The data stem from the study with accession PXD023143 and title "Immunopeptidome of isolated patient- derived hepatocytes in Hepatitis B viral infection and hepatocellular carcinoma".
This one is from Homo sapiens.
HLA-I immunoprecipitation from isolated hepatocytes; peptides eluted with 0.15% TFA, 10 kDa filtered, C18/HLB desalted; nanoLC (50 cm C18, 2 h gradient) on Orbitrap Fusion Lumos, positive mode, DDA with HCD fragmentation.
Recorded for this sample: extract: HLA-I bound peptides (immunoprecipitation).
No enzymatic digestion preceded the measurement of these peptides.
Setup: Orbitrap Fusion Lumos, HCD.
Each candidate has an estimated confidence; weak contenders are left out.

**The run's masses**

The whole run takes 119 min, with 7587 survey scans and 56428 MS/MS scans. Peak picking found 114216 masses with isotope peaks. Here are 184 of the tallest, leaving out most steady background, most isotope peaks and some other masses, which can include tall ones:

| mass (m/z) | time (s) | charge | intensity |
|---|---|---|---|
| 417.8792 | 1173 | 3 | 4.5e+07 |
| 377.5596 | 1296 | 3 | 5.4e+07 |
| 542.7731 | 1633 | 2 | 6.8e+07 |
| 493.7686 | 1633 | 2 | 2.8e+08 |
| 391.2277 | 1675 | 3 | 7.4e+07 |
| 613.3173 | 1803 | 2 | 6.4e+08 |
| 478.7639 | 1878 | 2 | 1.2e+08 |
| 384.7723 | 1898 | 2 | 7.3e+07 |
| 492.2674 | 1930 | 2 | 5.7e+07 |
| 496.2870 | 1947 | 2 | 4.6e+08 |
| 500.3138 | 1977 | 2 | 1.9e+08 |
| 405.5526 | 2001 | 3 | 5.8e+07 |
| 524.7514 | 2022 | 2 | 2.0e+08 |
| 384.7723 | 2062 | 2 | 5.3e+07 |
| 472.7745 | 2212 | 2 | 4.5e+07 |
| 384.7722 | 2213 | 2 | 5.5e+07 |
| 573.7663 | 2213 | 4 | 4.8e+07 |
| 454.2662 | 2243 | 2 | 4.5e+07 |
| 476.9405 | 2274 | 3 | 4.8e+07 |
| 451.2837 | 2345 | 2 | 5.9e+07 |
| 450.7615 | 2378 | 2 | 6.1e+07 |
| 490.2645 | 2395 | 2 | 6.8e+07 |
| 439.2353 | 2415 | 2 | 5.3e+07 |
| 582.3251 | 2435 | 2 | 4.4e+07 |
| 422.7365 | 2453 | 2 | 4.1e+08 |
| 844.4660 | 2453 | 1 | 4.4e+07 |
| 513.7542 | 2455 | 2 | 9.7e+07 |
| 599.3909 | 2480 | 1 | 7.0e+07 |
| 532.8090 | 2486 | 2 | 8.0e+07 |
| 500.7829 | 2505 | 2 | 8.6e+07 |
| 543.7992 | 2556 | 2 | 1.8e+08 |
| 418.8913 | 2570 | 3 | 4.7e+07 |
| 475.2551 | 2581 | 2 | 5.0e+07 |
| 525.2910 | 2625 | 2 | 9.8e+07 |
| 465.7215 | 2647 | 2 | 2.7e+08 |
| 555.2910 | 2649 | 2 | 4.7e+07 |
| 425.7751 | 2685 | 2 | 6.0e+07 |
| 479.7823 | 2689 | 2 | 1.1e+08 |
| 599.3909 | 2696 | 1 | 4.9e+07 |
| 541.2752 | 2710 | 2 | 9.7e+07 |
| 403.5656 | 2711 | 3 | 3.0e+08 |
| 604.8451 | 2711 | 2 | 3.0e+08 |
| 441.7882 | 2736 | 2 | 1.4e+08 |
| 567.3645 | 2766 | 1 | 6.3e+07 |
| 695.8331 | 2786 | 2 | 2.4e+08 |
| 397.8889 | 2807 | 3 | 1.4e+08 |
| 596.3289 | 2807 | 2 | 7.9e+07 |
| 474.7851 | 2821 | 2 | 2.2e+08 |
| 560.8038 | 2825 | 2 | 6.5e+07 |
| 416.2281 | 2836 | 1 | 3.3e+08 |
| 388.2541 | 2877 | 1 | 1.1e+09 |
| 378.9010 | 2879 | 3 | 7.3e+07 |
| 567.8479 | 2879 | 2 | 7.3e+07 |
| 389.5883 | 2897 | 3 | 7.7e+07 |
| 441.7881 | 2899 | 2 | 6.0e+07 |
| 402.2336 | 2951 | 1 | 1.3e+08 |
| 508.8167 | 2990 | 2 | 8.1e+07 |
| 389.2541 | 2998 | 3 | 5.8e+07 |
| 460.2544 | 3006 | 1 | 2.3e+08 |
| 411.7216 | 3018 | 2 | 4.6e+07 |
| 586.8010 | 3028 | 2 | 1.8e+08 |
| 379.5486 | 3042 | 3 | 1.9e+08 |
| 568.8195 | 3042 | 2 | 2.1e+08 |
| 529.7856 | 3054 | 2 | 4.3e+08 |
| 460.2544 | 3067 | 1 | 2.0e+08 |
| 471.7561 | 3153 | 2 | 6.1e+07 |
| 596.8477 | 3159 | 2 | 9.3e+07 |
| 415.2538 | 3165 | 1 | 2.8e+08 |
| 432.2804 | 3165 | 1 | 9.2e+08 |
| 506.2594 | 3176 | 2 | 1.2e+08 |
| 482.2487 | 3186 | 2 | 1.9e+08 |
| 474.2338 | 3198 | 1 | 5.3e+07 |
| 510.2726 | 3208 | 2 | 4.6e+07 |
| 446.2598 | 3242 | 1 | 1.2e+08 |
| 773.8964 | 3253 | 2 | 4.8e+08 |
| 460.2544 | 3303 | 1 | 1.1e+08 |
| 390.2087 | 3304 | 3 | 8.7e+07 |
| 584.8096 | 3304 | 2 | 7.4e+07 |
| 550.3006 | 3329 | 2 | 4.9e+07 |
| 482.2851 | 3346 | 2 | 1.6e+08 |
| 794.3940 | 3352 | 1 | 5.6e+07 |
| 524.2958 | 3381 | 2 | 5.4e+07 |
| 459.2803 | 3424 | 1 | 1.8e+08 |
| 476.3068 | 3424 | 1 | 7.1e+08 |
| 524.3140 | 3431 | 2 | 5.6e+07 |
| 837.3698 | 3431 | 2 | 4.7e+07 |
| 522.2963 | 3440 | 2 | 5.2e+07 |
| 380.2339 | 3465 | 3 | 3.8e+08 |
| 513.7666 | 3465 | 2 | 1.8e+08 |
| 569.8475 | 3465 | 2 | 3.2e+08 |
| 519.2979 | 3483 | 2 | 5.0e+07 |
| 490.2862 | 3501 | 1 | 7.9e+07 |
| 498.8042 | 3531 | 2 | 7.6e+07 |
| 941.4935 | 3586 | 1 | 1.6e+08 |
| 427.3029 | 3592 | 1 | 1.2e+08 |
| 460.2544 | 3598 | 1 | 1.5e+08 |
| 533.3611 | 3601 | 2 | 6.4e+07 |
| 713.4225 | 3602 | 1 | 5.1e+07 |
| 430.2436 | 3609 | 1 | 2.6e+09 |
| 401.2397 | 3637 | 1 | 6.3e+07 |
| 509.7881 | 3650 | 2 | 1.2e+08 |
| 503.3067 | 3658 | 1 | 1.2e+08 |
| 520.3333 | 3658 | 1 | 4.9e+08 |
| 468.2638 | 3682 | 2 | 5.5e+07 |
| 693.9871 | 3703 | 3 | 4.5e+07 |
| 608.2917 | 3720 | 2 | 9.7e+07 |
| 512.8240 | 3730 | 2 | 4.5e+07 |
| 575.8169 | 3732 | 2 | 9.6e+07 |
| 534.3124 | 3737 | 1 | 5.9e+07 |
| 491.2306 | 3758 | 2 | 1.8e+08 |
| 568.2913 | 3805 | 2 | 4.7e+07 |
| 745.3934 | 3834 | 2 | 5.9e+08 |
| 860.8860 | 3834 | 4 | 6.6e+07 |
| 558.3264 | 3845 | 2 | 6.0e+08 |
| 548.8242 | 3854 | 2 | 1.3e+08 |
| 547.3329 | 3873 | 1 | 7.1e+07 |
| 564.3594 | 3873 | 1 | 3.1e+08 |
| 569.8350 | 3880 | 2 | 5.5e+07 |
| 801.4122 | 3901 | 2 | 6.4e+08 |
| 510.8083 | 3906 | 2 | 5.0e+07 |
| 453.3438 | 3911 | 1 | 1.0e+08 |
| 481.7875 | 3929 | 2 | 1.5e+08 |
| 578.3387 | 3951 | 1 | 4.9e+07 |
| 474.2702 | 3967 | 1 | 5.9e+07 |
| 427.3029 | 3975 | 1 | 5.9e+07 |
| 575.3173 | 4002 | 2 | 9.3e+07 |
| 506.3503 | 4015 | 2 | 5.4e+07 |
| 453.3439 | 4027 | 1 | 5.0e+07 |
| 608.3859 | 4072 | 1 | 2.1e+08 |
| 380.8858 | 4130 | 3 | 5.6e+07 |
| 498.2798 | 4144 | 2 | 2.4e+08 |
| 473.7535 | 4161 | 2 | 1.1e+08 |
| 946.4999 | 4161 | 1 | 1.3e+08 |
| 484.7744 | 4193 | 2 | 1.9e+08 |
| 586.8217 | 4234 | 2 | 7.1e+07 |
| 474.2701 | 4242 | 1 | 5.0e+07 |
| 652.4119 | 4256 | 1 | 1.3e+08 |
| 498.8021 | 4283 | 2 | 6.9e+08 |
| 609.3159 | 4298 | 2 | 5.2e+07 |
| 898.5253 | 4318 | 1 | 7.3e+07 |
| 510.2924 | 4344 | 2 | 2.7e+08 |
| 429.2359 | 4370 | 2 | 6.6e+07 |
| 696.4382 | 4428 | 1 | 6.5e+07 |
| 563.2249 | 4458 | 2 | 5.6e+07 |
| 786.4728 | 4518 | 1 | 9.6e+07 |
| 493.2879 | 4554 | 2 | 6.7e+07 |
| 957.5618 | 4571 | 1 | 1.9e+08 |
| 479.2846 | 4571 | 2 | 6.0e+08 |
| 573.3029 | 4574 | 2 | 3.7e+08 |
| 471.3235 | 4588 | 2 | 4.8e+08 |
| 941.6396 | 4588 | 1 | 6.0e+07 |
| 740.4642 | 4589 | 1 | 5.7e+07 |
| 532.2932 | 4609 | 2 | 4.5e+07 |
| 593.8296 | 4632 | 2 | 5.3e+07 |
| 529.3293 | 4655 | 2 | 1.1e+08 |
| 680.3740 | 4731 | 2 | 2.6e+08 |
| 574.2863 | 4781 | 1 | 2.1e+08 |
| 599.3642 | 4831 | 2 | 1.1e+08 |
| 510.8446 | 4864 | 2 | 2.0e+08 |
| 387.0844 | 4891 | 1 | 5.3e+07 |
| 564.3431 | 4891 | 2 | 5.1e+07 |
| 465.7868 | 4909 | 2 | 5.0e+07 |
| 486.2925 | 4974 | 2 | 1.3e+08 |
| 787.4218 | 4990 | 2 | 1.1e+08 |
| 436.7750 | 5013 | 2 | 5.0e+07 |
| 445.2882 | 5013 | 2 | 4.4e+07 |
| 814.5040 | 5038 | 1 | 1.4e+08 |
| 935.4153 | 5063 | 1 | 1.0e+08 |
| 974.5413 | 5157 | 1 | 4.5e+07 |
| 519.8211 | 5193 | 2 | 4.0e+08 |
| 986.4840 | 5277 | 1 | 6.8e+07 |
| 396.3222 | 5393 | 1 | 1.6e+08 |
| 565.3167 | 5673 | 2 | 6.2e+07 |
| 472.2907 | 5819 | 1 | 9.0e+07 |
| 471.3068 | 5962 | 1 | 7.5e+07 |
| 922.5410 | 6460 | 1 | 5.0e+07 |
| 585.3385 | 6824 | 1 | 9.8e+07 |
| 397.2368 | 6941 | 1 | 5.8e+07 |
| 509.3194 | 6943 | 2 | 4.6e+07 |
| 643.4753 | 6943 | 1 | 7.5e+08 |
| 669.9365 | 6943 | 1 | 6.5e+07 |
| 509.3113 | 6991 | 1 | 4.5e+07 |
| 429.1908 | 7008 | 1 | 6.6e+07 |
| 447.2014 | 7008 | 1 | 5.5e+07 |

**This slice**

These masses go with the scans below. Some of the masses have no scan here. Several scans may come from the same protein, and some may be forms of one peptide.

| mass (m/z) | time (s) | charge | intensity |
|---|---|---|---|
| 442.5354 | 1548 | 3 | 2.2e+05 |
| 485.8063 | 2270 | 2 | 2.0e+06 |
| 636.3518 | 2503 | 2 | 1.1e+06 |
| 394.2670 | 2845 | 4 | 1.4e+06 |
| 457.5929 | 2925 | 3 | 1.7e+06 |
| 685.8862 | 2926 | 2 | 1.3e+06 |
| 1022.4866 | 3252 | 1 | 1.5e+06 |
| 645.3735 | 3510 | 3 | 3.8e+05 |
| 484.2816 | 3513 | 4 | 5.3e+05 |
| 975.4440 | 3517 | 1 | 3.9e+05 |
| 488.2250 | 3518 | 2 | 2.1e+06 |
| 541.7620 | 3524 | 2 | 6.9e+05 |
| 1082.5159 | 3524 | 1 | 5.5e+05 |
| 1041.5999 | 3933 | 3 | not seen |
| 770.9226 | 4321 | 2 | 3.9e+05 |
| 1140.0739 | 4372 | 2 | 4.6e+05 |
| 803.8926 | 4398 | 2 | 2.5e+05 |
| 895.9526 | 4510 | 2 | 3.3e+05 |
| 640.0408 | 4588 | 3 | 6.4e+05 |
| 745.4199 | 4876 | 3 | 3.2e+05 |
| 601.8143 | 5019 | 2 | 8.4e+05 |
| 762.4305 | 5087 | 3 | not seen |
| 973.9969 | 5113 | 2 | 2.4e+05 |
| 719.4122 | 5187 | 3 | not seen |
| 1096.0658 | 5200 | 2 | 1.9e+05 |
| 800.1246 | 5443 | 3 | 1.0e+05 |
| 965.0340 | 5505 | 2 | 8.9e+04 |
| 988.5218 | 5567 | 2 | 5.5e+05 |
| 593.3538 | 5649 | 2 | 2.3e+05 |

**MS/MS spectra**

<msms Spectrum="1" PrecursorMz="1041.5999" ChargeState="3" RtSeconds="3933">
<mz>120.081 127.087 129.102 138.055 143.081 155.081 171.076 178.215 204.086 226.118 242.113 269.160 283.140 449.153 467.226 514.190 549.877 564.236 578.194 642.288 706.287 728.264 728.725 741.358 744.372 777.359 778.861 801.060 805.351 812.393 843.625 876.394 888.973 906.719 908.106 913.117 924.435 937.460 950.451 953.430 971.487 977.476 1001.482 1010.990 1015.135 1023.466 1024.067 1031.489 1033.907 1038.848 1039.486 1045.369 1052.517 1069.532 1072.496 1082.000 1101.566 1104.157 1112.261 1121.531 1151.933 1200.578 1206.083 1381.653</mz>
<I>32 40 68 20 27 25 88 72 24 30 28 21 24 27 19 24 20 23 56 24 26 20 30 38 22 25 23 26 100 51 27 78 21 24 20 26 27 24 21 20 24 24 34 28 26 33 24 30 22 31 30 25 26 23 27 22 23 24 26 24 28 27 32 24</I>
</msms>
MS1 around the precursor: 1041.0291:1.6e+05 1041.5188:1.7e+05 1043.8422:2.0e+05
Fragment ions: none
Leading candidate: no peptide assigned

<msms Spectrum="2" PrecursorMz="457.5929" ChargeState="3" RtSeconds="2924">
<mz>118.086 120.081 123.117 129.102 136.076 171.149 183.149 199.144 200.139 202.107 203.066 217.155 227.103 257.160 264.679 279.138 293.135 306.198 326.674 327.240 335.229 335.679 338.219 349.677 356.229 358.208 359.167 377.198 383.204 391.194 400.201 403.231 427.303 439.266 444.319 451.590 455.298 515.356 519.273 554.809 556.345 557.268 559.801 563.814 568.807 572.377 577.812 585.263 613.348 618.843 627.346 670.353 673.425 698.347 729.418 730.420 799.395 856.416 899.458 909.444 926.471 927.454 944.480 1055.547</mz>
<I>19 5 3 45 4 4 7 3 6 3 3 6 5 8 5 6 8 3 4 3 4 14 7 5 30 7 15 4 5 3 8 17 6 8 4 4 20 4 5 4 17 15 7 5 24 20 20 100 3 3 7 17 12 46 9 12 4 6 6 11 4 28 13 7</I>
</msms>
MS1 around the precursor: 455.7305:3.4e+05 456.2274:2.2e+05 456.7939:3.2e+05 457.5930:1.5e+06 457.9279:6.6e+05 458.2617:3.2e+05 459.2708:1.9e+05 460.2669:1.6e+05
Fragment ions: 118.086 = y1; 217.155 = y2; 444.319 = y4; 515.356 = y5; 572.377 = y6; 673.425 = y7; 203.066 = b2; 359.167 = b3; 585.263 = b5; 293.135 = b5++; 698.347 = b6; 349.677 = b6++; 799.395 = b7; 400.201 = b7++; 856.416 = b8; 927.454 = b9; 1055.547 = b10; 577.812 = b11++; 627.346 = b12++; 199.144 = y2-H2O; 391.194 = b7-H2O++; 909.444 = b9-H2O; 519.273 = b10-H2O++; 568.807 = b11-H2O++; 557.268 = a5; 670.353 = a6; 899.458 = a9; 451.590 = precursor-H2O+++; 200.139 = internal AK; 227.103 = internal PE; 257.160 = internal GAK; 327.240 = internal KVV; 356.229 = internal GAKV; 358.208 = internal TGAK; 383.204 = internal RPE
Leading candidate: SDRPELTGAKVVV (secure, 99%)

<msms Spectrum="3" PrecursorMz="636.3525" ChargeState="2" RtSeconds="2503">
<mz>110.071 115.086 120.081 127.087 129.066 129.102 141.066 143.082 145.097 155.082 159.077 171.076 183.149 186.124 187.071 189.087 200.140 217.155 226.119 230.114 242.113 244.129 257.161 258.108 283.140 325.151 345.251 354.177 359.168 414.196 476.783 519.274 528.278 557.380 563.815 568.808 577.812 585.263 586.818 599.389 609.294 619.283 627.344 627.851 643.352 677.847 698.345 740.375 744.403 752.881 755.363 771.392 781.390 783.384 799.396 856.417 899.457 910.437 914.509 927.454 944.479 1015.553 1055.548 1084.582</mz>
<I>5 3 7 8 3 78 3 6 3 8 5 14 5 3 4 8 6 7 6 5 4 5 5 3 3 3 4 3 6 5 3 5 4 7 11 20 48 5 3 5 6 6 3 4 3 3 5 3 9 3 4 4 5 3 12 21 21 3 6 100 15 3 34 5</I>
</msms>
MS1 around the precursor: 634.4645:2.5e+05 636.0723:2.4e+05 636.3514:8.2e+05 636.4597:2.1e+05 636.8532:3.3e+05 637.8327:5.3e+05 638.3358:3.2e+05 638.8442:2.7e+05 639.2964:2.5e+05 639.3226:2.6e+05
Relative to scan 2, this peptide measures about 99.07 Da lighter. Recurring here: scan 2's b5, b6, b7, b8, b9, b10, b11++ and y2. Shifted by that mass: that scan's y4 to 345.251 (y3 here).
Fragment ions: 217.155 = y2; 345.251 = y3; 359.168 = b3; 585.263 = b5; 698.345 = b6; 799.396 = b7; 856.417 = b8; 927.454 = b9; 1055.548 = b10; 528.278 = b10++; 577.812 = b11++; 781.390 = b7-H2O; 519.274 = b10-H2O++; 568.808 = b11-H2O++; 899.457 = a9; 627.344 = precursor-H2O++; 129.066 = internal GA; 141.066 = internal TG-H2O; 159.077 = internal TG; 200.140 = internal AK; 230.114 = internal TGA; 257.161 = internal GAK; 627.851 = precursor-H2O++ isotope
Leading candidate: SDRPELTGAKVV (secure, 98%)

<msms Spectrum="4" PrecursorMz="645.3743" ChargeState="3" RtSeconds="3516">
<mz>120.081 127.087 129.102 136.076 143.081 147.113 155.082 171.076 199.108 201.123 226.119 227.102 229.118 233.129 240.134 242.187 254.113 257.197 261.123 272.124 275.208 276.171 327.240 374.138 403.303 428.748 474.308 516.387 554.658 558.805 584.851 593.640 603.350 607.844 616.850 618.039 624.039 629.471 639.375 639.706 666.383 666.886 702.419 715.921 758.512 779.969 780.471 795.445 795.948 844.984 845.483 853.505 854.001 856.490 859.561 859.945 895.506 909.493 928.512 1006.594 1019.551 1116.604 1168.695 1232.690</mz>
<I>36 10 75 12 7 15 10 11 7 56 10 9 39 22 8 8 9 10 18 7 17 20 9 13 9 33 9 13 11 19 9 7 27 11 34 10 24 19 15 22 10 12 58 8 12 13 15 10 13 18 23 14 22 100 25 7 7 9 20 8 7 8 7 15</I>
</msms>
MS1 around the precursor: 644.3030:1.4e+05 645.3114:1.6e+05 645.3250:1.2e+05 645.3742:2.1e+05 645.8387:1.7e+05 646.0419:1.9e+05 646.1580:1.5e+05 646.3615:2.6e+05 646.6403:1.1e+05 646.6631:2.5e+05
Fragment ions: 147.113 = y1; 275.208 = y2; 403.303 = y3; 516.387 = y4; 629.471 = y5; 758.512 = y6; 859.561 = y7; 1006.594 = y8; 1232.690 = y10; 616.850 = y10++; 666.383 = y11++; 715.921 = y12++; 779.969 = y13++; 853.505 = y14++; 229.118 = b2; 603.350 = b5; 702.419 = b6; 928.512 = b8; 129.102 = y1-H2O; 257.197 = y2-H2O; 1168.695 = y10-CH4SO; 584.851 = y10-CH4SO++; 607.844 = y10-H2O++; 844.984 = y14-NH3++; 201.123 = a2; 624.039 = precursor-CH4SO+++; 639.375 = precursor-H2O+++; 199.108 = internal PE-CO; 227.102 = internal PE; 242.187 = internal LK; 276.171 = internal FK; 327.240 = internal KVV; 374.138 = internal PEM[Oxidation]; 474.308 = internal FKVV; 120.081 = imm. F; 639.706 = precursor-H2O+++ isotope; 666.886 = y11++ isotope; 780.471 = y13++ isotope; 845.483 = y14-NH3++ isotope; 854.001 = y14++ isotope
Leading candidate: DLFKVVPEM[Oxidation]TEILKKK (secure, 99%)

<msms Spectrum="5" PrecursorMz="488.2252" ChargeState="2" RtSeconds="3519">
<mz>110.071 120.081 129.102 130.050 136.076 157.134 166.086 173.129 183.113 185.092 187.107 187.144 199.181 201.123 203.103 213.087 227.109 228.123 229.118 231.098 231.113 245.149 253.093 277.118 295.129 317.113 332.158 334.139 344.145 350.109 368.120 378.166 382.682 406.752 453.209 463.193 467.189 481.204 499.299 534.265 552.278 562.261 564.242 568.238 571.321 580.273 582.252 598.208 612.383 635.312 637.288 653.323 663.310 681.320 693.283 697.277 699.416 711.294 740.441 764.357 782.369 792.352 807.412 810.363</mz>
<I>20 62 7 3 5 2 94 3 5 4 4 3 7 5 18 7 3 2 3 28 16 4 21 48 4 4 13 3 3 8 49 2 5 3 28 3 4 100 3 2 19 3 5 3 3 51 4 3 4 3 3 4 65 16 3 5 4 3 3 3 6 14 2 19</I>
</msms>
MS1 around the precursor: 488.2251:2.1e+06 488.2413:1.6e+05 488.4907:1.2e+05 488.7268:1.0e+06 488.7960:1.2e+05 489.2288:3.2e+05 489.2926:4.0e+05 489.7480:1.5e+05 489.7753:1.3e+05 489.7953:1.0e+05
Fragment ions: 166.086 = y1; 295.129 = y2; 253.093 = b2; 368.120 = b3; 481.204 = b4; 580.273 = b5; 681.320 = b6; 810.363 = b7; 277.118 = y2-H2O; 378.166 = y3-H2O; 350.109 = b3-H2O; 463.193 = b4-H2O; 562.261 = b5-H2O; 663.310 = b6-H2O; 332.158 = b6-H2O++; 792.352 = b7-H2O; 453.209 = a4; 552.278 = a5; 653.323 = a6; 782.369 = a7; 173.129 = internal VT-CO; 183.113 = internal VT-H2O; 201.123 = internal VT; 203.103 = internal TE-CO; 213.087 = internal TE-H2O; 229.118 = internal DI; 231.098 = internal TE; 344.145 = internal DDI; 110.071 = imm. H; 120.081 = imm. F
Leading candidate: HDDIVTEF (secure, 99%)

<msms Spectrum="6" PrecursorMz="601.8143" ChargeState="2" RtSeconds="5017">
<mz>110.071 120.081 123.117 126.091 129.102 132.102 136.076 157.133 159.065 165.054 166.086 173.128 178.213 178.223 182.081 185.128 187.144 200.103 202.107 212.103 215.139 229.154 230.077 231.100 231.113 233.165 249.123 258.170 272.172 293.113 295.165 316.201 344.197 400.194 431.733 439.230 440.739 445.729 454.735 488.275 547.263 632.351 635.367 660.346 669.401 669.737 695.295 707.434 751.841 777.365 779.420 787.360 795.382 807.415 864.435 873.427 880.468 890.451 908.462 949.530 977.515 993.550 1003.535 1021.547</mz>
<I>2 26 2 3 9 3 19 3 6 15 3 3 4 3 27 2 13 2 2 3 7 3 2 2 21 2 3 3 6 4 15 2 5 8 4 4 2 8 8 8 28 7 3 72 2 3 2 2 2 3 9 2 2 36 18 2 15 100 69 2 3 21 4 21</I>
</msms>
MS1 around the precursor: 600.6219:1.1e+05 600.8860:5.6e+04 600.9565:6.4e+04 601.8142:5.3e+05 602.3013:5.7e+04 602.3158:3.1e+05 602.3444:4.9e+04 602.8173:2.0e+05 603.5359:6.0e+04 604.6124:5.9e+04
Fragment ions: 182.081 = y1; 295.165 = y2; 400.194 = b3; 547.263 = b4; 660.346 = b5; 807.415 = b6; 908.462 = b7; 454.735 = b7++; 1021.547 = b8; 890.451 = b7-H2O; 445.729 = b7-H2O++; 1003.535 = b8-H2O; 632.351 = a5; 779.420 = a6; 880.468 = a7; 993.550 = a8; 187.144 = internal TI-CO; 215.139 = internal TI; 231.113 = internal FT-H2O; 249.123 = internal FT; 120.081 = imm. F; 136.076 = imm. Y
Leading candidate: RQDFIFTIY (secure, 99%)

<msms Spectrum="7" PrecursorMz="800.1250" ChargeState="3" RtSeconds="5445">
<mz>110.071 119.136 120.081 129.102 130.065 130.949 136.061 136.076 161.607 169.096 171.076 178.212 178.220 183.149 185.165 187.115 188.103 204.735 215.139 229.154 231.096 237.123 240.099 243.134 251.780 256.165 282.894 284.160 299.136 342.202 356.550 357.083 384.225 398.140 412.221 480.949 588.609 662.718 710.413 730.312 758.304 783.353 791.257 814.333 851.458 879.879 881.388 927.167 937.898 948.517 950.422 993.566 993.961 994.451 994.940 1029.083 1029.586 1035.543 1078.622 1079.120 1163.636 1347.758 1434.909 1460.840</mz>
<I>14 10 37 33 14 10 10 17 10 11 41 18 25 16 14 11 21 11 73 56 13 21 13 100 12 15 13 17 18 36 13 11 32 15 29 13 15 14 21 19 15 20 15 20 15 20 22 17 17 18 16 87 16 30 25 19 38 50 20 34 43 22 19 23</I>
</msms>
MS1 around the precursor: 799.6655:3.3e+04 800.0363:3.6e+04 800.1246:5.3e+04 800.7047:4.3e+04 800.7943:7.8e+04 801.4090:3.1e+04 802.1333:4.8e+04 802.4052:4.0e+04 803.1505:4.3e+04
Fragment ions: 851.458 = y7; 948.517 = y8; 1035.543 = y9; 1163.636 = y10; 1347.758 = y12; 1460.840 = y13; 993.566 = y18++; 1029.083 = y19++; 1078.622 = y20++; 243.134 = b2; 342.202 = b3; 710.413 = b7; 215.139 = a2; 120.081 = imm. F; 1029.586 = y19++ isotope; 1079.120 = y20++ isotope
Leading candidate: LEVAPISDIIAIKSPDTFVRTI (probable, 90%)

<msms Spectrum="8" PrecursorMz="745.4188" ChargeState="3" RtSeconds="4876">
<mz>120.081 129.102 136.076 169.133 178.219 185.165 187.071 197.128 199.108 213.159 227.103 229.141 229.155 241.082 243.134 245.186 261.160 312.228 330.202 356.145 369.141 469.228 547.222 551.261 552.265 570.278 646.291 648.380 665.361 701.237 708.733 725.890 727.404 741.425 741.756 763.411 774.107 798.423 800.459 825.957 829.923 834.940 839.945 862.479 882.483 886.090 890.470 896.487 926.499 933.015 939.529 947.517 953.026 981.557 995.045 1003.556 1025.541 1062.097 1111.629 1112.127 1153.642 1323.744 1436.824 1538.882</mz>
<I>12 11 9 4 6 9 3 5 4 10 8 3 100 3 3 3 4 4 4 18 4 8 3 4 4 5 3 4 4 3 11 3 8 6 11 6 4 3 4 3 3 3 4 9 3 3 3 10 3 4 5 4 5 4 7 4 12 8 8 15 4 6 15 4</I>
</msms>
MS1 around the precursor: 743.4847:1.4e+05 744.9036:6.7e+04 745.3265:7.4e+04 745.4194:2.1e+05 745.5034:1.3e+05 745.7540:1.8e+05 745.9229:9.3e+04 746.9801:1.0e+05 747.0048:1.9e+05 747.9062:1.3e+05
Fragment ions: 229.155 = y2; 330.202 = y3; 798.423 = y7; 926.499 = y16++; 213.159 = b2; 312.228 = b3; 648.380 = b6; 763.411 = b7; 862.479 = b8; 1025.541 = b9; 1153.642 = b10; 1323.744 = b12; 1436.824 = b13; 896.487 = b16++; 953.026 = b17++; 1003.556 = b18++; 995.045 = b18-NH3++; 185.165 = a2; 199.108 = internal TP; 227.103 = internal PE; 243.134 = internal EL; 356.145 = internal PEE; 469.228 = internal LPEE; 570.278 = internal PEELT; 136.076 = imm. Y
Leading candidate: VLVAQHDVYKGLLPEELTPL (secure, 99%)

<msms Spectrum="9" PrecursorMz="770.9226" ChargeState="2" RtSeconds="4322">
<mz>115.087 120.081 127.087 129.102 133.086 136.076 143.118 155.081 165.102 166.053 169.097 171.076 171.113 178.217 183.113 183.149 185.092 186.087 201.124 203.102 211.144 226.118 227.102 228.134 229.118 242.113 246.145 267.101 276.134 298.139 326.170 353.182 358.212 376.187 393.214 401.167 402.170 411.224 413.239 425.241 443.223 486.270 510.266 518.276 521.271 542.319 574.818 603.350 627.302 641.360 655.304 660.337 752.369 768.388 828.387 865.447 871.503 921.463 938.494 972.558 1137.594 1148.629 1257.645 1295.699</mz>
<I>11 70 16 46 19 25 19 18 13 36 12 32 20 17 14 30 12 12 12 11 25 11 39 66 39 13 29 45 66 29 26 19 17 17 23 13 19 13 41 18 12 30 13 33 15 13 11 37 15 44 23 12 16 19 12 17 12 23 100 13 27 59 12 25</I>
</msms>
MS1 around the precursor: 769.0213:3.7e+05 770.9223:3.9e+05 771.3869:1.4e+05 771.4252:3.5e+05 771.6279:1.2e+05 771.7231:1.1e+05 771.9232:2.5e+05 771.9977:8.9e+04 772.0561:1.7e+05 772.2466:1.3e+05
Fragment ions: 246.145 = y2; 393.214 = y3; 603.350 = y5; 1257.645 = y11; 171.113 = b2; 641.360 = b6; 938.494 = b9; 518.276 = b10++; 1148.629 = b11; 574.818 = b11++; 1295.699 = b12; 228.134 = y2-H2O; 229.118 = y2-NH3; 376.187 = y3-NH3; 921.463 = b9-NH3; 143.118 = a2; 298.139 = internal PEA; 358.212 = internal PIF; 411.224 = internal EAPI; 486.270 = internal PIFQ; 120.081 = imm. F
Leading candidate: VAINKDPEAPIFQV (secure, 99%)

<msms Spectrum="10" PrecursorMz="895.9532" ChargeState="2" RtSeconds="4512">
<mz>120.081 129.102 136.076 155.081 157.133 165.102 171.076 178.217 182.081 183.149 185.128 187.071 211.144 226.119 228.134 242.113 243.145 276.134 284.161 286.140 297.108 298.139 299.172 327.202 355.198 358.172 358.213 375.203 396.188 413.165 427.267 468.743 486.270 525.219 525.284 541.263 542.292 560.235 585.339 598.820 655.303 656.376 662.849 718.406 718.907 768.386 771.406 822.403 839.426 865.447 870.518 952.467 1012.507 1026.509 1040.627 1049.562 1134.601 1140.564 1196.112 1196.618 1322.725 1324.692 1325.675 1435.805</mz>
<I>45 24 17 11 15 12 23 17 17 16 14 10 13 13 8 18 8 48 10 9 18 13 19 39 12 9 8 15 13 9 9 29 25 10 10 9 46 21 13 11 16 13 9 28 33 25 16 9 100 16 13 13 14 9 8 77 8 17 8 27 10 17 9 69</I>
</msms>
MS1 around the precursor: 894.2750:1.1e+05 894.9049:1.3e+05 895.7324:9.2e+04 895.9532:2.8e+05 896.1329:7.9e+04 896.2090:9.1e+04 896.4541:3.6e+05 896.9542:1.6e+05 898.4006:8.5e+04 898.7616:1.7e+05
Fragment ions: 182.081 = y1; 297.108 = y2; 185.128 = b2; 299.172 = b3; 427.267 = b4; 542.292 = b5; 768.386 = b7; 839.426 = b8; 468.743 = b9++; 1049.562 = b10; 525.284 = b10++; 598.820 = b11++; 1324.692 = b12; 662.849 = b12++; 822.403 = b8-NH3; 157.133 = a2; 183.149 = internal PI-CO; 187.071 = internal AD; 211.144 = internal PI; 228.134 = internal IN; 243.145 = internal NK; 276.134 = internal FQ; 286.140 = internal VAD; 298.139 = internal PEA; 358.172 = internal NKD; 358.213 = internal PIF; 375.203 = internal FQV; 413.165 = internal DPEA; 486.270 = internal PIFQ; 585.339 = internal PIFQV; 656.376 = internal PIFQVA; 120.081 = imm. F; 136.076 = imm. Y
Leading candidate: AINKDPEAPIFQVADY (secure, 99%)

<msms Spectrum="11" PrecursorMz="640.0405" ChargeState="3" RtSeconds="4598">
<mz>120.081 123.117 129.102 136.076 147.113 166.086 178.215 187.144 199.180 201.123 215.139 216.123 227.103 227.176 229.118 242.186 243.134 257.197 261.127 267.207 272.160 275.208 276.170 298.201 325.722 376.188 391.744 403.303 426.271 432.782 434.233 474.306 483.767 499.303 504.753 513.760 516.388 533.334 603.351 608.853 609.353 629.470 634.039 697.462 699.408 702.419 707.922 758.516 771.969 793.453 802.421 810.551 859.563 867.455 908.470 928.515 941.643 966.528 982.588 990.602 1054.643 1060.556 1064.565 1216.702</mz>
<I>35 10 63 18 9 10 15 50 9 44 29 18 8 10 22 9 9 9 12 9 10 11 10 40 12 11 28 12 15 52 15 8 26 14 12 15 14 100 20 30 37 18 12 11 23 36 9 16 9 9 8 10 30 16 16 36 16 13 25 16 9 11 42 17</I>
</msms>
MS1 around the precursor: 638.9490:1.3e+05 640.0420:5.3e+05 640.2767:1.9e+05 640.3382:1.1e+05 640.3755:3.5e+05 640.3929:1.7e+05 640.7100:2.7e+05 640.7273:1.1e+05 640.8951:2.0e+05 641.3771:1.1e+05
Compared with scan 4, the neutral mass is about 16.00 Da lighter. Shared peaks include scan 4's b8, y1, y2, y3, y4, y5, y6 and y7. Shifted by that mass, divided by the ion's charge: scan 4's y8 to 990.602, y10 to 1216.702, y10++ to 608.853, y12++ to 707.922, y13++ to 771.969.
Fragment ions: 147.113 = y1; 275.208 = y2; 403.303 = y3; 516.388 = y4; 629.470 = y5; 758.516 = y6; 859.563 = y7; 990.602 = y8; 1216.702 = y10; 608.853 = y10++; 707.922 = y12++; 771.969 = y13++; 229.118 = b2; 376.188 = b3; 603.351 = b5; 702.419 = b6; 928.515 = b8; 129.102 = y1-H2O; 257.197 = y2-H2O; 699.408 = y12-NH3++; 201.123 = a2; 634.039 = precursor-H2O+++; 474.306 = internal FKVV; 120.081 = imm. F; 609.353 = y10++ isotope
Leading candidate: DLFKVVPEMTEILKKK (secure, 99%)

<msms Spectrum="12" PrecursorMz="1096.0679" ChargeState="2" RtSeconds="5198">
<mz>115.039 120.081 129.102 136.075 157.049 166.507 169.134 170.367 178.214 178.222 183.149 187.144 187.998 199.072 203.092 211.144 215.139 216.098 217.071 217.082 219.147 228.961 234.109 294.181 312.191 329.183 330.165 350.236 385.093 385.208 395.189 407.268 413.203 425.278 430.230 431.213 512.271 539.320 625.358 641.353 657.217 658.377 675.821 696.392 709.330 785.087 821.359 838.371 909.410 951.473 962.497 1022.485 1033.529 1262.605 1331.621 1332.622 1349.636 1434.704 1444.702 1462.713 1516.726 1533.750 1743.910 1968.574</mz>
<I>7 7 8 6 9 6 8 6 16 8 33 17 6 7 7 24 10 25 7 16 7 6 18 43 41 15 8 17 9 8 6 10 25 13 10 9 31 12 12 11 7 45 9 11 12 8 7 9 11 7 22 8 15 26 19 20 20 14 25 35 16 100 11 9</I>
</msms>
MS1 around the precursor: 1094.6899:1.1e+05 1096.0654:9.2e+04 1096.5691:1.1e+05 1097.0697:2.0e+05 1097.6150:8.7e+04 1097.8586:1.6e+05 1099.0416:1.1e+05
Fragment ions: 234.109 = y2; 658.377 = y6; 199.072 = b2; 413.203 = b4; 512.271 = b5; 625.358 = b6; 696.392 = b7; 962.497 = b9; 1033.529 = b10; 1262.605 = b12; 1349.636 = b13; 1462.713 = b14; 1533.750 = b15; 1743.910 = b17; 216.098 = y2-H2O; 217.082 = y2-NH3; 329.183 = y3-H2O; 330.165 = y3-NH3; 430.230 = y4-H2O; 431.213 = y4-NH3; 641.353 = y6-NH3; 395.189 = b4-H2O; 1331.621 = b13-H2O; 1332.622 = b13-NH3; 1444.702 = b14-H2O; 1516.726 = b15-NH3; 385.208 = a4; 183.149 = internal PI-CO; 187.144 = internal TL-CO; 211.144 = internal PI; 215.139 = internal TL; 294.181 = internal PIT-H2O; 312.191 = internal PIT; 425.278 = internal PITL; 539.320 = internal PITLN
Leading candidate: [Gln->pyro-Glu]-QSTLVIAEHANDSLAPITLNT (secure, 99%)

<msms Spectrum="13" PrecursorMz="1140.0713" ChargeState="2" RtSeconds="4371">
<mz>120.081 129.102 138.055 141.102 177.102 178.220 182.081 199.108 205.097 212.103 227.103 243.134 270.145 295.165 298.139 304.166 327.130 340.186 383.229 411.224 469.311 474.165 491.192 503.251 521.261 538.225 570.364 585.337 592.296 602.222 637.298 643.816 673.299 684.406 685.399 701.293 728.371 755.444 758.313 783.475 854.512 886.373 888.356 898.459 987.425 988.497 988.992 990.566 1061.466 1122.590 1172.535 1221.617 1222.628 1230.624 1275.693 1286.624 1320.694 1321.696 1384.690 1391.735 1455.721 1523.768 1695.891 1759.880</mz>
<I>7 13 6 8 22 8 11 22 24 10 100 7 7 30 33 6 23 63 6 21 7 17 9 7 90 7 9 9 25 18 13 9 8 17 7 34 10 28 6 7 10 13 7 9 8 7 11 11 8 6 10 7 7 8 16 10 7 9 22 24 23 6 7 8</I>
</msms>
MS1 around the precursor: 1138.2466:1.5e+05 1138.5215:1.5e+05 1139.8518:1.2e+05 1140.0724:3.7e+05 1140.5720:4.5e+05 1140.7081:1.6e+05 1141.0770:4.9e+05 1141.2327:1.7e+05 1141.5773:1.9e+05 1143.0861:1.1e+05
Fragment ions: 182.081 = y1; 295.165 = y2; 521.261 = y4; 592.296 = y5; 1275.693 = y12; 988.497 = y18++; 205.097 = b2; 304.166 = b3; 1061.466 = b10; 503.251 = y4-H2O; 888.356 = b8-NH3; 987.425 = b9-NH3; 177.102 = a2; 298.139 = internal APE; 327.130 = internal PND; 340.186 = internal PEL; 411.224 = internal APEL; 474.165 = internal PNDM[Oxidation]; 602.222 = internal PNDM[Oxidation]Q; 701.293 = internal PNDM[Oxidation]QV; 120.081 = imm. F; 988.992 = y18++ isotope
Leading candidate: GFVPNDM[Oxidation]QVGQTGKIVAPELY (probable, 90%)

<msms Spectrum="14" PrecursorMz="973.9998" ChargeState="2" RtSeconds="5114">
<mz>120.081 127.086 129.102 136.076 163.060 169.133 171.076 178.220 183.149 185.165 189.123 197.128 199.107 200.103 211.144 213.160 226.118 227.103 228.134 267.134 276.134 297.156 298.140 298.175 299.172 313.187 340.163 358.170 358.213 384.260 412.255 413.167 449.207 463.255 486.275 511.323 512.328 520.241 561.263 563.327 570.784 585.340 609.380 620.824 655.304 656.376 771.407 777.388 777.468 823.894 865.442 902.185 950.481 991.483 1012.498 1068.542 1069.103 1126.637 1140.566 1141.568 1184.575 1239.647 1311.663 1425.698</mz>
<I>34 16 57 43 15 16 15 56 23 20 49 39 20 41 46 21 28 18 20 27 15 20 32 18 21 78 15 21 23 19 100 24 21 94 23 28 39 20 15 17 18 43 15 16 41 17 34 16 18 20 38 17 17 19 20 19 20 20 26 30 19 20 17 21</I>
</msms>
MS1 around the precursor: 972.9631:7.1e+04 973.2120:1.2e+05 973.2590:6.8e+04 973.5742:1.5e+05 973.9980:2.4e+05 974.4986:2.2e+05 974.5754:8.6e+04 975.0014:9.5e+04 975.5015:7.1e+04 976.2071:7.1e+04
Fragment ions: 189.123 = y2; 358.170 = b3; 655.304 = b6; 865.442 = b8; 1012.498 = b9; 1140.566 = b10; 570.784 = b10++; 1239.647 = b11; 1425.698 = b13; 226.118 = b2-NH3; 340.163 = b3-H2O; 298.140 = internal PEA; 299.172 = internal QVA; 358.213 = internal PIF; 413.167 = internal DPEA; 585.340 = internal PIFQV; 656.376 = internal PIFQVA; 120.081 = imm. F; 136.076 = imm. Y; 1141.568 = b10 isotope
Leading candidate: NKDPEAPIFQVADYGIVA (probable, 90%)

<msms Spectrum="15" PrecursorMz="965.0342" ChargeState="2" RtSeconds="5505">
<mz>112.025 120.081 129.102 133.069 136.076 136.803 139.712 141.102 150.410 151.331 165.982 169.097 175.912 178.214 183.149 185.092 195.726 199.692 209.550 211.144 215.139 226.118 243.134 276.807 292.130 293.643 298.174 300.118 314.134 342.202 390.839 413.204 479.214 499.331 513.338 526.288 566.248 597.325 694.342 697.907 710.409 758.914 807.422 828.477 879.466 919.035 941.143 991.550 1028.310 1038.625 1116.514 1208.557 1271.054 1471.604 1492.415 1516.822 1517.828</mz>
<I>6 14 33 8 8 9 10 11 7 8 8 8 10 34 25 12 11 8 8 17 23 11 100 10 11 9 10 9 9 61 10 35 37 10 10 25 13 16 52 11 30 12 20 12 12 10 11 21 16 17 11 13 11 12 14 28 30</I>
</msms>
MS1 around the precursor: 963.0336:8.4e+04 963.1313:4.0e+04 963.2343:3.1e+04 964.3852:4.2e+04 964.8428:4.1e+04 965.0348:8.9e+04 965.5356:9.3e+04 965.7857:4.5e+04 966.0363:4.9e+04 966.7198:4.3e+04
Relative to scan 7, the neutral mass is about 469.30 Da lighter. Shared peaks include scan 7's b2, b3 and b7. Shifted by that mass, divided by the ion's charge: scan 7's y8 to 479.214 (y4 here), y9 to 566.248 (y5 here), y10 to 694.342 (y6 here), y13 to 991.550 (y9 here), y18++ to 758.914 (y14++ here).
Fragment ions: 479.214 = y4; 566.248 = y5; 694.342 = y6; 807.422 = y7; 991.550 = y9; 1516.822 = y14; 758.914 = y14++; 243.134 = b2; 342.202 = b3; 710.409 = b7; 215.139 = a2; 141.102 = internal AP-CO; 169.097 = internal AP; 183.149 = internal PI-CO; 185.092 = internal SP; 211.144 = internal PI; 298.174 = internal PIS; 300.118 = internal SPD; 314.134 = internal PDT; 413.204 = internal PISD; 526.288 = internal PISDI; 120.081 = imm. F; 1517.828 = y14 isotope
Leading candidate: LEVAPISDIIAIKSPDTF (secure, 99%)

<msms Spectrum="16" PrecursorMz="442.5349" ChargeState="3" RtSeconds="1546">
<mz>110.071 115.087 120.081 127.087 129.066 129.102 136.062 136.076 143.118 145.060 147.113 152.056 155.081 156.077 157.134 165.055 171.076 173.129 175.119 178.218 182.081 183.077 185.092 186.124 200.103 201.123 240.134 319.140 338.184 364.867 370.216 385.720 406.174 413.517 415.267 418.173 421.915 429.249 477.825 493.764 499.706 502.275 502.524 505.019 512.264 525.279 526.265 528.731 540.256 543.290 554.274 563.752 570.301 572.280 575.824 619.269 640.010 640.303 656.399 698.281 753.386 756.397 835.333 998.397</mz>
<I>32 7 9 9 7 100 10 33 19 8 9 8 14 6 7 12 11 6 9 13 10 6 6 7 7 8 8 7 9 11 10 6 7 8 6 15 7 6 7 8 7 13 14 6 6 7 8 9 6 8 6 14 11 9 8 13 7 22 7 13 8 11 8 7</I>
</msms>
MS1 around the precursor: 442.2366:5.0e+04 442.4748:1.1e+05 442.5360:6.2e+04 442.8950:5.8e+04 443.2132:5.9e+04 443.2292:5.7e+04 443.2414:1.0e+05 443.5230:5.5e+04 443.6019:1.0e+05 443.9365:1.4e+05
Fragment ions: 182.081 = y1; 319.140 = y2; 406.174 = y3; 698.281 = y5; 835.333 = y6; 418.173 = y6++; 998.397 = y7; 499.706 = y7++; 563.752 = y8++; 200.103 = b2; 619.269 = y9-NH3++; 183.077 = b2-NH3; 110.071 = imm. H; 136.076 = imm. Y
Leading candidate: AQKYHEYSHY (secure, 99%)

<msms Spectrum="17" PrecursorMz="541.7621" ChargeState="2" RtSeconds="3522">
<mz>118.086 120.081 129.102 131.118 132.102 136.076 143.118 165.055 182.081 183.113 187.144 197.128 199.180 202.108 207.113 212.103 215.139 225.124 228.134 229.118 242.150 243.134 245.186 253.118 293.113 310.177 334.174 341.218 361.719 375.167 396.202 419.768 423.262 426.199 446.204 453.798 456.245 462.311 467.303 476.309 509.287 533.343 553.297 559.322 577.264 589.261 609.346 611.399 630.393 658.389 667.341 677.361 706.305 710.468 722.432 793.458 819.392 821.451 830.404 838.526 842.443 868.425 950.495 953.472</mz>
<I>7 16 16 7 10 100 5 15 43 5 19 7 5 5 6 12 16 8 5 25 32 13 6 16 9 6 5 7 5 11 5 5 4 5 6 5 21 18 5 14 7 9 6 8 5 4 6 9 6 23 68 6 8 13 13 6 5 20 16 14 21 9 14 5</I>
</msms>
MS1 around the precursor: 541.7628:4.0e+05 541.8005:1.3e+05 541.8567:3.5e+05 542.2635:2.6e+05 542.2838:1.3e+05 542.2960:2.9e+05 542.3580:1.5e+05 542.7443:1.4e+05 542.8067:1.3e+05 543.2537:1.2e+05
Fragment ions: 182.081 = y1; 253.118 = y2; 242.150 = b2; 341.218 = b3; 456.245 = b4; 553.297 = b5; 667.341 = b6; 830.404 = b7; 225.124 = b2-NH3; 375.167 = internal PNY; 426.199 = internal VDPN; 446.204 = internal PNYA; 136.076 = imm. Y
Leading candidate: IQVDPNYAY (secure, 99%)

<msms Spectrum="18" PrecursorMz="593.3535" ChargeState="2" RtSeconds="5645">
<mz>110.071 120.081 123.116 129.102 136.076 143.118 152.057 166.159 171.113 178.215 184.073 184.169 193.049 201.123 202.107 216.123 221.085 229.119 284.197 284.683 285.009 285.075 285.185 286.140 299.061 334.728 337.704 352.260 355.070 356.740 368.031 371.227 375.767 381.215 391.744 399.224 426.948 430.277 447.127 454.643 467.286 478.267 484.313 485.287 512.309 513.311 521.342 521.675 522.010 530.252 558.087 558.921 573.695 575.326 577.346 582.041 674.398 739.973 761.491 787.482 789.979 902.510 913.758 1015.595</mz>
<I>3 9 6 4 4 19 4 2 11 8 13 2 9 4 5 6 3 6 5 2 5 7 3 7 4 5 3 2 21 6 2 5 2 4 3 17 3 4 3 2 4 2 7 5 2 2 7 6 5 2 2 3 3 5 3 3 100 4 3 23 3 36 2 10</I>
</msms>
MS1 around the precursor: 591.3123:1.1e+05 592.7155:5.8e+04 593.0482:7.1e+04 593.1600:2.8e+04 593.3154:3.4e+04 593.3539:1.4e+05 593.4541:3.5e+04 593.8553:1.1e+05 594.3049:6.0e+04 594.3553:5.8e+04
Fragment ions: 430.277 = y4; 577.346 = y5; 674.398 = y6; 337.704 = y6++; 787.482 = y7; 902.510 = y8; 1015.595 = y9; 171.113 = b2; 284.197 = b3; 399.224 = b4; 512.309 = b5; 381.215 = b4-H2O; 143.118 = a2; 371.227 = a4; 484.313 = a5; 201.123 = internal LD-CO; 229.119 = internal LD; 120.081 = imm. F
Leading candidate: GLLDLPFRVGV (secure, 99%)

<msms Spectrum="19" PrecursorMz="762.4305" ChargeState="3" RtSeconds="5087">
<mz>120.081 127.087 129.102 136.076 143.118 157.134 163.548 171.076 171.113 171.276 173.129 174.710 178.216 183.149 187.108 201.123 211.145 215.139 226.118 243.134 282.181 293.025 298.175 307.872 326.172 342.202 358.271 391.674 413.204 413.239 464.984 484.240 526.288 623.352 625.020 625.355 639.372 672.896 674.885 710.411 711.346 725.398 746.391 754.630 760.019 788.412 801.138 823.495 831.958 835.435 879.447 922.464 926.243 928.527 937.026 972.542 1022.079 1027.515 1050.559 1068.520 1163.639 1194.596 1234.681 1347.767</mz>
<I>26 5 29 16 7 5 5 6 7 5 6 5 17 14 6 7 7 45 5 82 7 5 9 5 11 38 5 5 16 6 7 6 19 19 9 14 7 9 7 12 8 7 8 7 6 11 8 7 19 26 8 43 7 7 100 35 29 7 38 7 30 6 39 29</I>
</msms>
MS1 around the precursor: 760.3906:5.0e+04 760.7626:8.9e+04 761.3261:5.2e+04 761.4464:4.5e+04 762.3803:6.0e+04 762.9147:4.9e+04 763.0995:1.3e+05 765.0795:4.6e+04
Against scan 7, this peptide measures about 113.08 Da lighter. The peaks in common include that scan's b2, b3 and b7. Moved by the same mass: that scan's y8 to 835.435 (y7 here), y9 to 922.464 (y8 here), y10 to 1050.559 (y9 here), y12 to 1234.681 (y11 here), y13 to 1347.767 (y12 here).
Fragment ions: 623.352 = y5; 835.435 = y7; 922.464 = y8; 1050.559 = y9; 1163.639 = y10; 1234.681 = y11; 1347.767 = y12; 937.026 = y17++; 972.542 = y18++; 1022.079 = y19++; 243.134 = b2; 342.202 = b3; 413.239 = b4; 710.411 = b7; 215.139 = a2; 143.118 = internal VA-CO; 171.113 = internal VA; 173.129 = internal IS-CO; 183.149 = internal PI-CO; 201.123 = internal IS; 211.145 = internal PI; 282.181 = internal API; 298.175 = internal PIS; 413.204 = internal PISD; 526.288 = internal PISDI; 639.372 = internal PISDII; 120.081 = imm. F
Leading candidate: LEVAPISDIIAIKSPDTFVRT (secure, 99%)

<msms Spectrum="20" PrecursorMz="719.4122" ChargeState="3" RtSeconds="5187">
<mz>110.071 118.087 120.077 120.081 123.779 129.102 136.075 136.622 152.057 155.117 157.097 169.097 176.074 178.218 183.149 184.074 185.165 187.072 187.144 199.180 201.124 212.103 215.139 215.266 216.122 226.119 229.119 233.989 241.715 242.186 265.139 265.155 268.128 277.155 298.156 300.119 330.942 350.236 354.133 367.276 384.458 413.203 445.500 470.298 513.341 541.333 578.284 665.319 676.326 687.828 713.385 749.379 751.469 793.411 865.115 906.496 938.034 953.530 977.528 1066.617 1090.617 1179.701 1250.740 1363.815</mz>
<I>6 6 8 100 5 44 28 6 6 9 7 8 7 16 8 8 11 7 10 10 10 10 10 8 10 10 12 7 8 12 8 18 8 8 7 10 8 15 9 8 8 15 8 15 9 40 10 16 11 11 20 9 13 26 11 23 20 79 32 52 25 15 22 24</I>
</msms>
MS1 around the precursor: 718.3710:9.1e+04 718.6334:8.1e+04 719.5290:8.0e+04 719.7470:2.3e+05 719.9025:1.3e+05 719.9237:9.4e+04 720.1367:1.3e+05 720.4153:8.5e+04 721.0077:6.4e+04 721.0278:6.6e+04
Fragment ions: 118.087 = y1; 265.155 = y2; 578.284 = y5; 665.319 = y6; 793.411 = y7; 906.496 = y8; 977.528 = y9; 1090.617 = y10; 242.186 = b2; 470.298 = b4; 541.333 = b5; 751.469 = b7; 953.530 = b9; 1066.617 = b10; 1179.701 = b11; 1250.740 = b12; 1363.815 = b13; 938.034 = b18-NH3++; 513.341 = a5; 169.097 = internal AP; 201.124 = internal IS; 229.119 = internal EV; 300.119 = internal SPD; 413.203 = internal PISD; 120.081 = imm. F
Leading candidate: KLEVAPISDIIAIKSPDTFV (secure, 99%)

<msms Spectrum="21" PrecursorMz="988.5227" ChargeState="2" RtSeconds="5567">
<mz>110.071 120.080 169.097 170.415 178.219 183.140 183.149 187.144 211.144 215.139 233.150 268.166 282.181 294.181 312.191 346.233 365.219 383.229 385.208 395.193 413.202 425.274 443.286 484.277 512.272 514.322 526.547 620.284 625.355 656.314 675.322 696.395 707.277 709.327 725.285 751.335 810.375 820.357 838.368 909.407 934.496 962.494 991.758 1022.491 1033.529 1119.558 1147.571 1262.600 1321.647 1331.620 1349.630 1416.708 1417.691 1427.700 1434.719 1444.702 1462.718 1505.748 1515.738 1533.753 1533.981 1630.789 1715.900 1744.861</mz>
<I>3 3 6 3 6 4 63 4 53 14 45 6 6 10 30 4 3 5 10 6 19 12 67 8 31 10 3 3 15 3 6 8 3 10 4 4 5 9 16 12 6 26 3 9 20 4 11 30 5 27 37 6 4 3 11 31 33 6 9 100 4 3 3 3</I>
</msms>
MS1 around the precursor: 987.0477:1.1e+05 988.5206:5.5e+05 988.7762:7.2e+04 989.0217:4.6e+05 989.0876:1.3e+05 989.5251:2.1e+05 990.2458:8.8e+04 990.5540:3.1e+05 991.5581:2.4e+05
Relative to scan 12, the neutral mass is about 215.09 Da lighter. Shared peaks include scan 12's b6, b7, b9, b10, b12, b13, b14 and b15. Shifted by that mass: that scan's y6 to 443.286 (y4 here).
Fragment ions: 233.150 = y2; 346.233 = y3; 443.286 = y4; 514.322 = y5; 413.202 = b4; 512.272 = b5; 625.355 = b6; 696.395 = b7; 962.494 = b9; 1033.529 = b10; 1147.571 = b11; 1262.600 = b12; 1349.630 = b13; 675.322 = b13++; 1462.718 = b14; 1533.753 = b15; 215.139 = y2-H2O; 425.274 = y4-H2O; 395.193 = b4-H2O; 1331.620 = b13-H2O; 1444.702 = b14-H2O; 1515.738 = b15-H2O; 385.208 = a4; 484.277 = a5; 934.496 = a9; 1434.719 = a14; 169.097 = internal AP; 183.149 = internal PI-CO; 211.144 = internal PI; 282.181 = internal LAP; 294.181 = internal PIT-H2O; 312.191 = internal PIT; 383.229 = internal APIT; 110.071 = imm. H
Leading candidate: [Gln->pyro-Glu]-QSTLVIAEHANDSLAPITL (secure, 99%)

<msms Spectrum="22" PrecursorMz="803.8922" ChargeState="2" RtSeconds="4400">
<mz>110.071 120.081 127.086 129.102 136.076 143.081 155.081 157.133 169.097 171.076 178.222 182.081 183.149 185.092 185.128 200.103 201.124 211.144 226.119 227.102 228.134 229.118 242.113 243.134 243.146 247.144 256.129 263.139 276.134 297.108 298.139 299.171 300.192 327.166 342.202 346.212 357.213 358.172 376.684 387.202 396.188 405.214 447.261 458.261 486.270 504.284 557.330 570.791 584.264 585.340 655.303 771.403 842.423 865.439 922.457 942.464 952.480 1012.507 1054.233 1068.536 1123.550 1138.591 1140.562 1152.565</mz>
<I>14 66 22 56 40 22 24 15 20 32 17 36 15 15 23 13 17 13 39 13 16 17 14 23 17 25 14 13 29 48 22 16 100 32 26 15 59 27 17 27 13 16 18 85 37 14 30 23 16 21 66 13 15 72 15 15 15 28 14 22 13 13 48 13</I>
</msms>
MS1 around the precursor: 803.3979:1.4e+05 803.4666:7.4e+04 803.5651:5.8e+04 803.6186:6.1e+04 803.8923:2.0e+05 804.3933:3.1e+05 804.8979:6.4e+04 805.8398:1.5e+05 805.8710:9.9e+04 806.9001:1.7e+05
Relative to scan 10, this peptide measures about 184.12 Da lighter. Shared peaks include scan 10's y1 and y2. Moved by the same mass, divided by the ion's charge: scan 10's b4 to 243.146 (b2 here), b5 to 358.172 (b3 here), b7 to 584.264 (b5 here), b8 to 655.303 (b6 here), b9++ to 376.684 (b7++ here).
Fragment ions: 182.081 = y1; 297.108 = y2; 952.480 = y8; 1152.565 = y10; 243.146 = b2; 358.172 = b3; 584.264 = b5; 655.303 = b6; 376.684 = b7++; 865.439 = b8; 1012.507 = b9; 1140.562 = b10; 570.791 = b10++; 226.119 = b2-NH3; 1123.550 = b10-NH3; 298.139 = internal PEA; 299.171 = internal QVA; 486.270 = internal PIFQ; 585.340 = internal PIFQV; 120.081 = imm. F; 136.076 = imm. Y
Leading candidate: NKDPEAPIFQVADY (secure, 99%)

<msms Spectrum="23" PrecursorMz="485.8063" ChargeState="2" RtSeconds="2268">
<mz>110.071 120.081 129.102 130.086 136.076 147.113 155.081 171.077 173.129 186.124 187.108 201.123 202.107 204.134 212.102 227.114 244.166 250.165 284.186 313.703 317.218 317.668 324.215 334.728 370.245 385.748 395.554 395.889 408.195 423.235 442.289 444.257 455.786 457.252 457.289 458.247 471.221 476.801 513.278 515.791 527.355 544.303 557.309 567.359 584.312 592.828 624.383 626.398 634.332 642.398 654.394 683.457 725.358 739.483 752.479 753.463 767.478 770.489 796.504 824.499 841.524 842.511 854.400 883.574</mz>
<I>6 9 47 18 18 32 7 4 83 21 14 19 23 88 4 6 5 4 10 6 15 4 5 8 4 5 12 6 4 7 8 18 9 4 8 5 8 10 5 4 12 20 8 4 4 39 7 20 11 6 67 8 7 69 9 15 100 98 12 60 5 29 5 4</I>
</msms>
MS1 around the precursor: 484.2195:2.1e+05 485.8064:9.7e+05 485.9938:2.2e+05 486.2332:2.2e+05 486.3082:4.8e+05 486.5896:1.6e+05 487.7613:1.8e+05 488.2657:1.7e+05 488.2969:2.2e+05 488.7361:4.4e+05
Fragment ions: 147.113 = y1; 204.134 = y2; 317.218 = y3; 770.489 = y7; 385.748 = y7++; 201.123 = b2; 567.359 = b5; 284.186 = b5++; 654.394 = b6; 767.478 = b7; 824.499 = b8; 129.102 = y1-H2O; 130.086 = y1-NH3; 186.124 = y2-H2O; 187.108 = y2-NH3; 752.479 = y7-H2O; 753.463 = y7-NH3; 173.129 = a2; 626.398 = a6; 739.483 = a7; 796.504 = a8; 476.801 = precursor-H2O++
Leading candidate: TVLRPSLGK (secure, 99%)

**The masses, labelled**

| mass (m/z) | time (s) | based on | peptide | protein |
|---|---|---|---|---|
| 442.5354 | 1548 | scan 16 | AQKYHEYSHY | UNC93B1 |
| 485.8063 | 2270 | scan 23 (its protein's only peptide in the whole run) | TVLRPSLGK | WEE2 (rests on one peptide) |
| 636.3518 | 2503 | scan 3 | SDRPELTGAKVV | ETFA |
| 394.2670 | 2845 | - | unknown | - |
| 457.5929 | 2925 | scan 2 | SDRPELTGAKVVV | ETFA |
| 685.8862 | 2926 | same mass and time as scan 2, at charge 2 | SDRPELTGAKVVV | ETFA |
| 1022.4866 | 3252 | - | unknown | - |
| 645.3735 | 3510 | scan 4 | DLFKVVPEM[Oxidation]TEILKKK | ETFA |
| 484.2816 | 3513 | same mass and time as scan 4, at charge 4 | DLFKVVPEM[Oxidation]TEILKKK | ETFA |
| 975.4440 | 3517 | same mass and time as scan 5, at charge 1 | HDDIVTEF | CDC27 |
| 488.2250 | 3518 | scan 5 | HDDIVTEF | CDC27 |
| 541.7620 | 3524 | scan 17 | IQVDPNYAY | CDC27 |
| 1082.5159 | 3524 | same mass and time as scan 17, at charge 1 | IQVDPNYAY | CDC27 |
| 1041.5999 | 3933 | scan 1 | unknown | - |
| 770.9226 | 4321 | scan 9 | VAINKDPEAPIFQV | ETFA |
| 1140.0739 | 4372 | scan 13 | GFVPNDM[Oxidation]QVGQTGKIVAPELY | ETFA |
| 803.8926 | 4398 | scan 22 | NKDPEAPIFQVADY | ETFA |
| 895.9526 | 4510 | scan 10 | AINKDPEAPIFQVADY | ETFA |
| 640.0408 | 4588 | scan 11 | DLFKVVPEMTEILKKK | ETFA |
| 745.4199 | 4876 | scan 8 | VLVAQHDVYKGLLPEELTPL | ETFA |
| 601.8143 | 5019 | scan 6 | RQDFIFTIY | UNC93B1 |
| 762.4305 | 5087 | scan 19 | LEVAPISDIIAIKSPDTFVRT | ETFA |
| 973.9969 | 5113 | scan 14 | NKDPEAPIFQVADYGIVA | ETFA |
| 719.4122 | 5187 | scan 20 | KLEVAPISDIIAIKSPDTFV | ETFA |
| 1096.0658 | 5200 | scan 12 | [Gln->pyro-Glu]-QSTLVIAEHANDSLAPITLNT | ETFA |
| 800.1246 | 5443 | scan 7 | LEVAPISDIIAIKSPDTFVRTI | ETFA |
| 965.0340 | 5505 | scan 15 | LEVAPISDIIAIKSPDTF | ETFA |
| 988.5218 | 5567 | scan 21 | [Gln->pyro-Glu]-QSTLVIAEHANDSLAPITL | ETFA |
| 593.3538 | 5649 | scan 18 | GLLDLPFRVGV | SMCHD1 |

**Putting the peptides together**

- Scans 2, 3, 4, 7, 8, 9, 10, 11, 12, 13, 14, 15, 19, 20, 21 and 22: 15 peptides of Electron transfer flavoprotein subunit alpha, mitochondrial (ETFA, P13804). These scans cover residues 20-40, 76-95, 126-148, 207-219, 255-275 and 297-333 of its 333 residues.
- Scans 5 and 17: 2 peptides of Cell division cycle protein 27 homolog (CDC27, P30260). These scans cover residues 103-110 and 594-602 of its 824 residues.
- Scans 6 and 16: 2 peptides of Protein unc-93 homolog B1 (UNC93B1, Q9H1C4). These scans cover residues 187-196 and 466-474 of its 597 residues.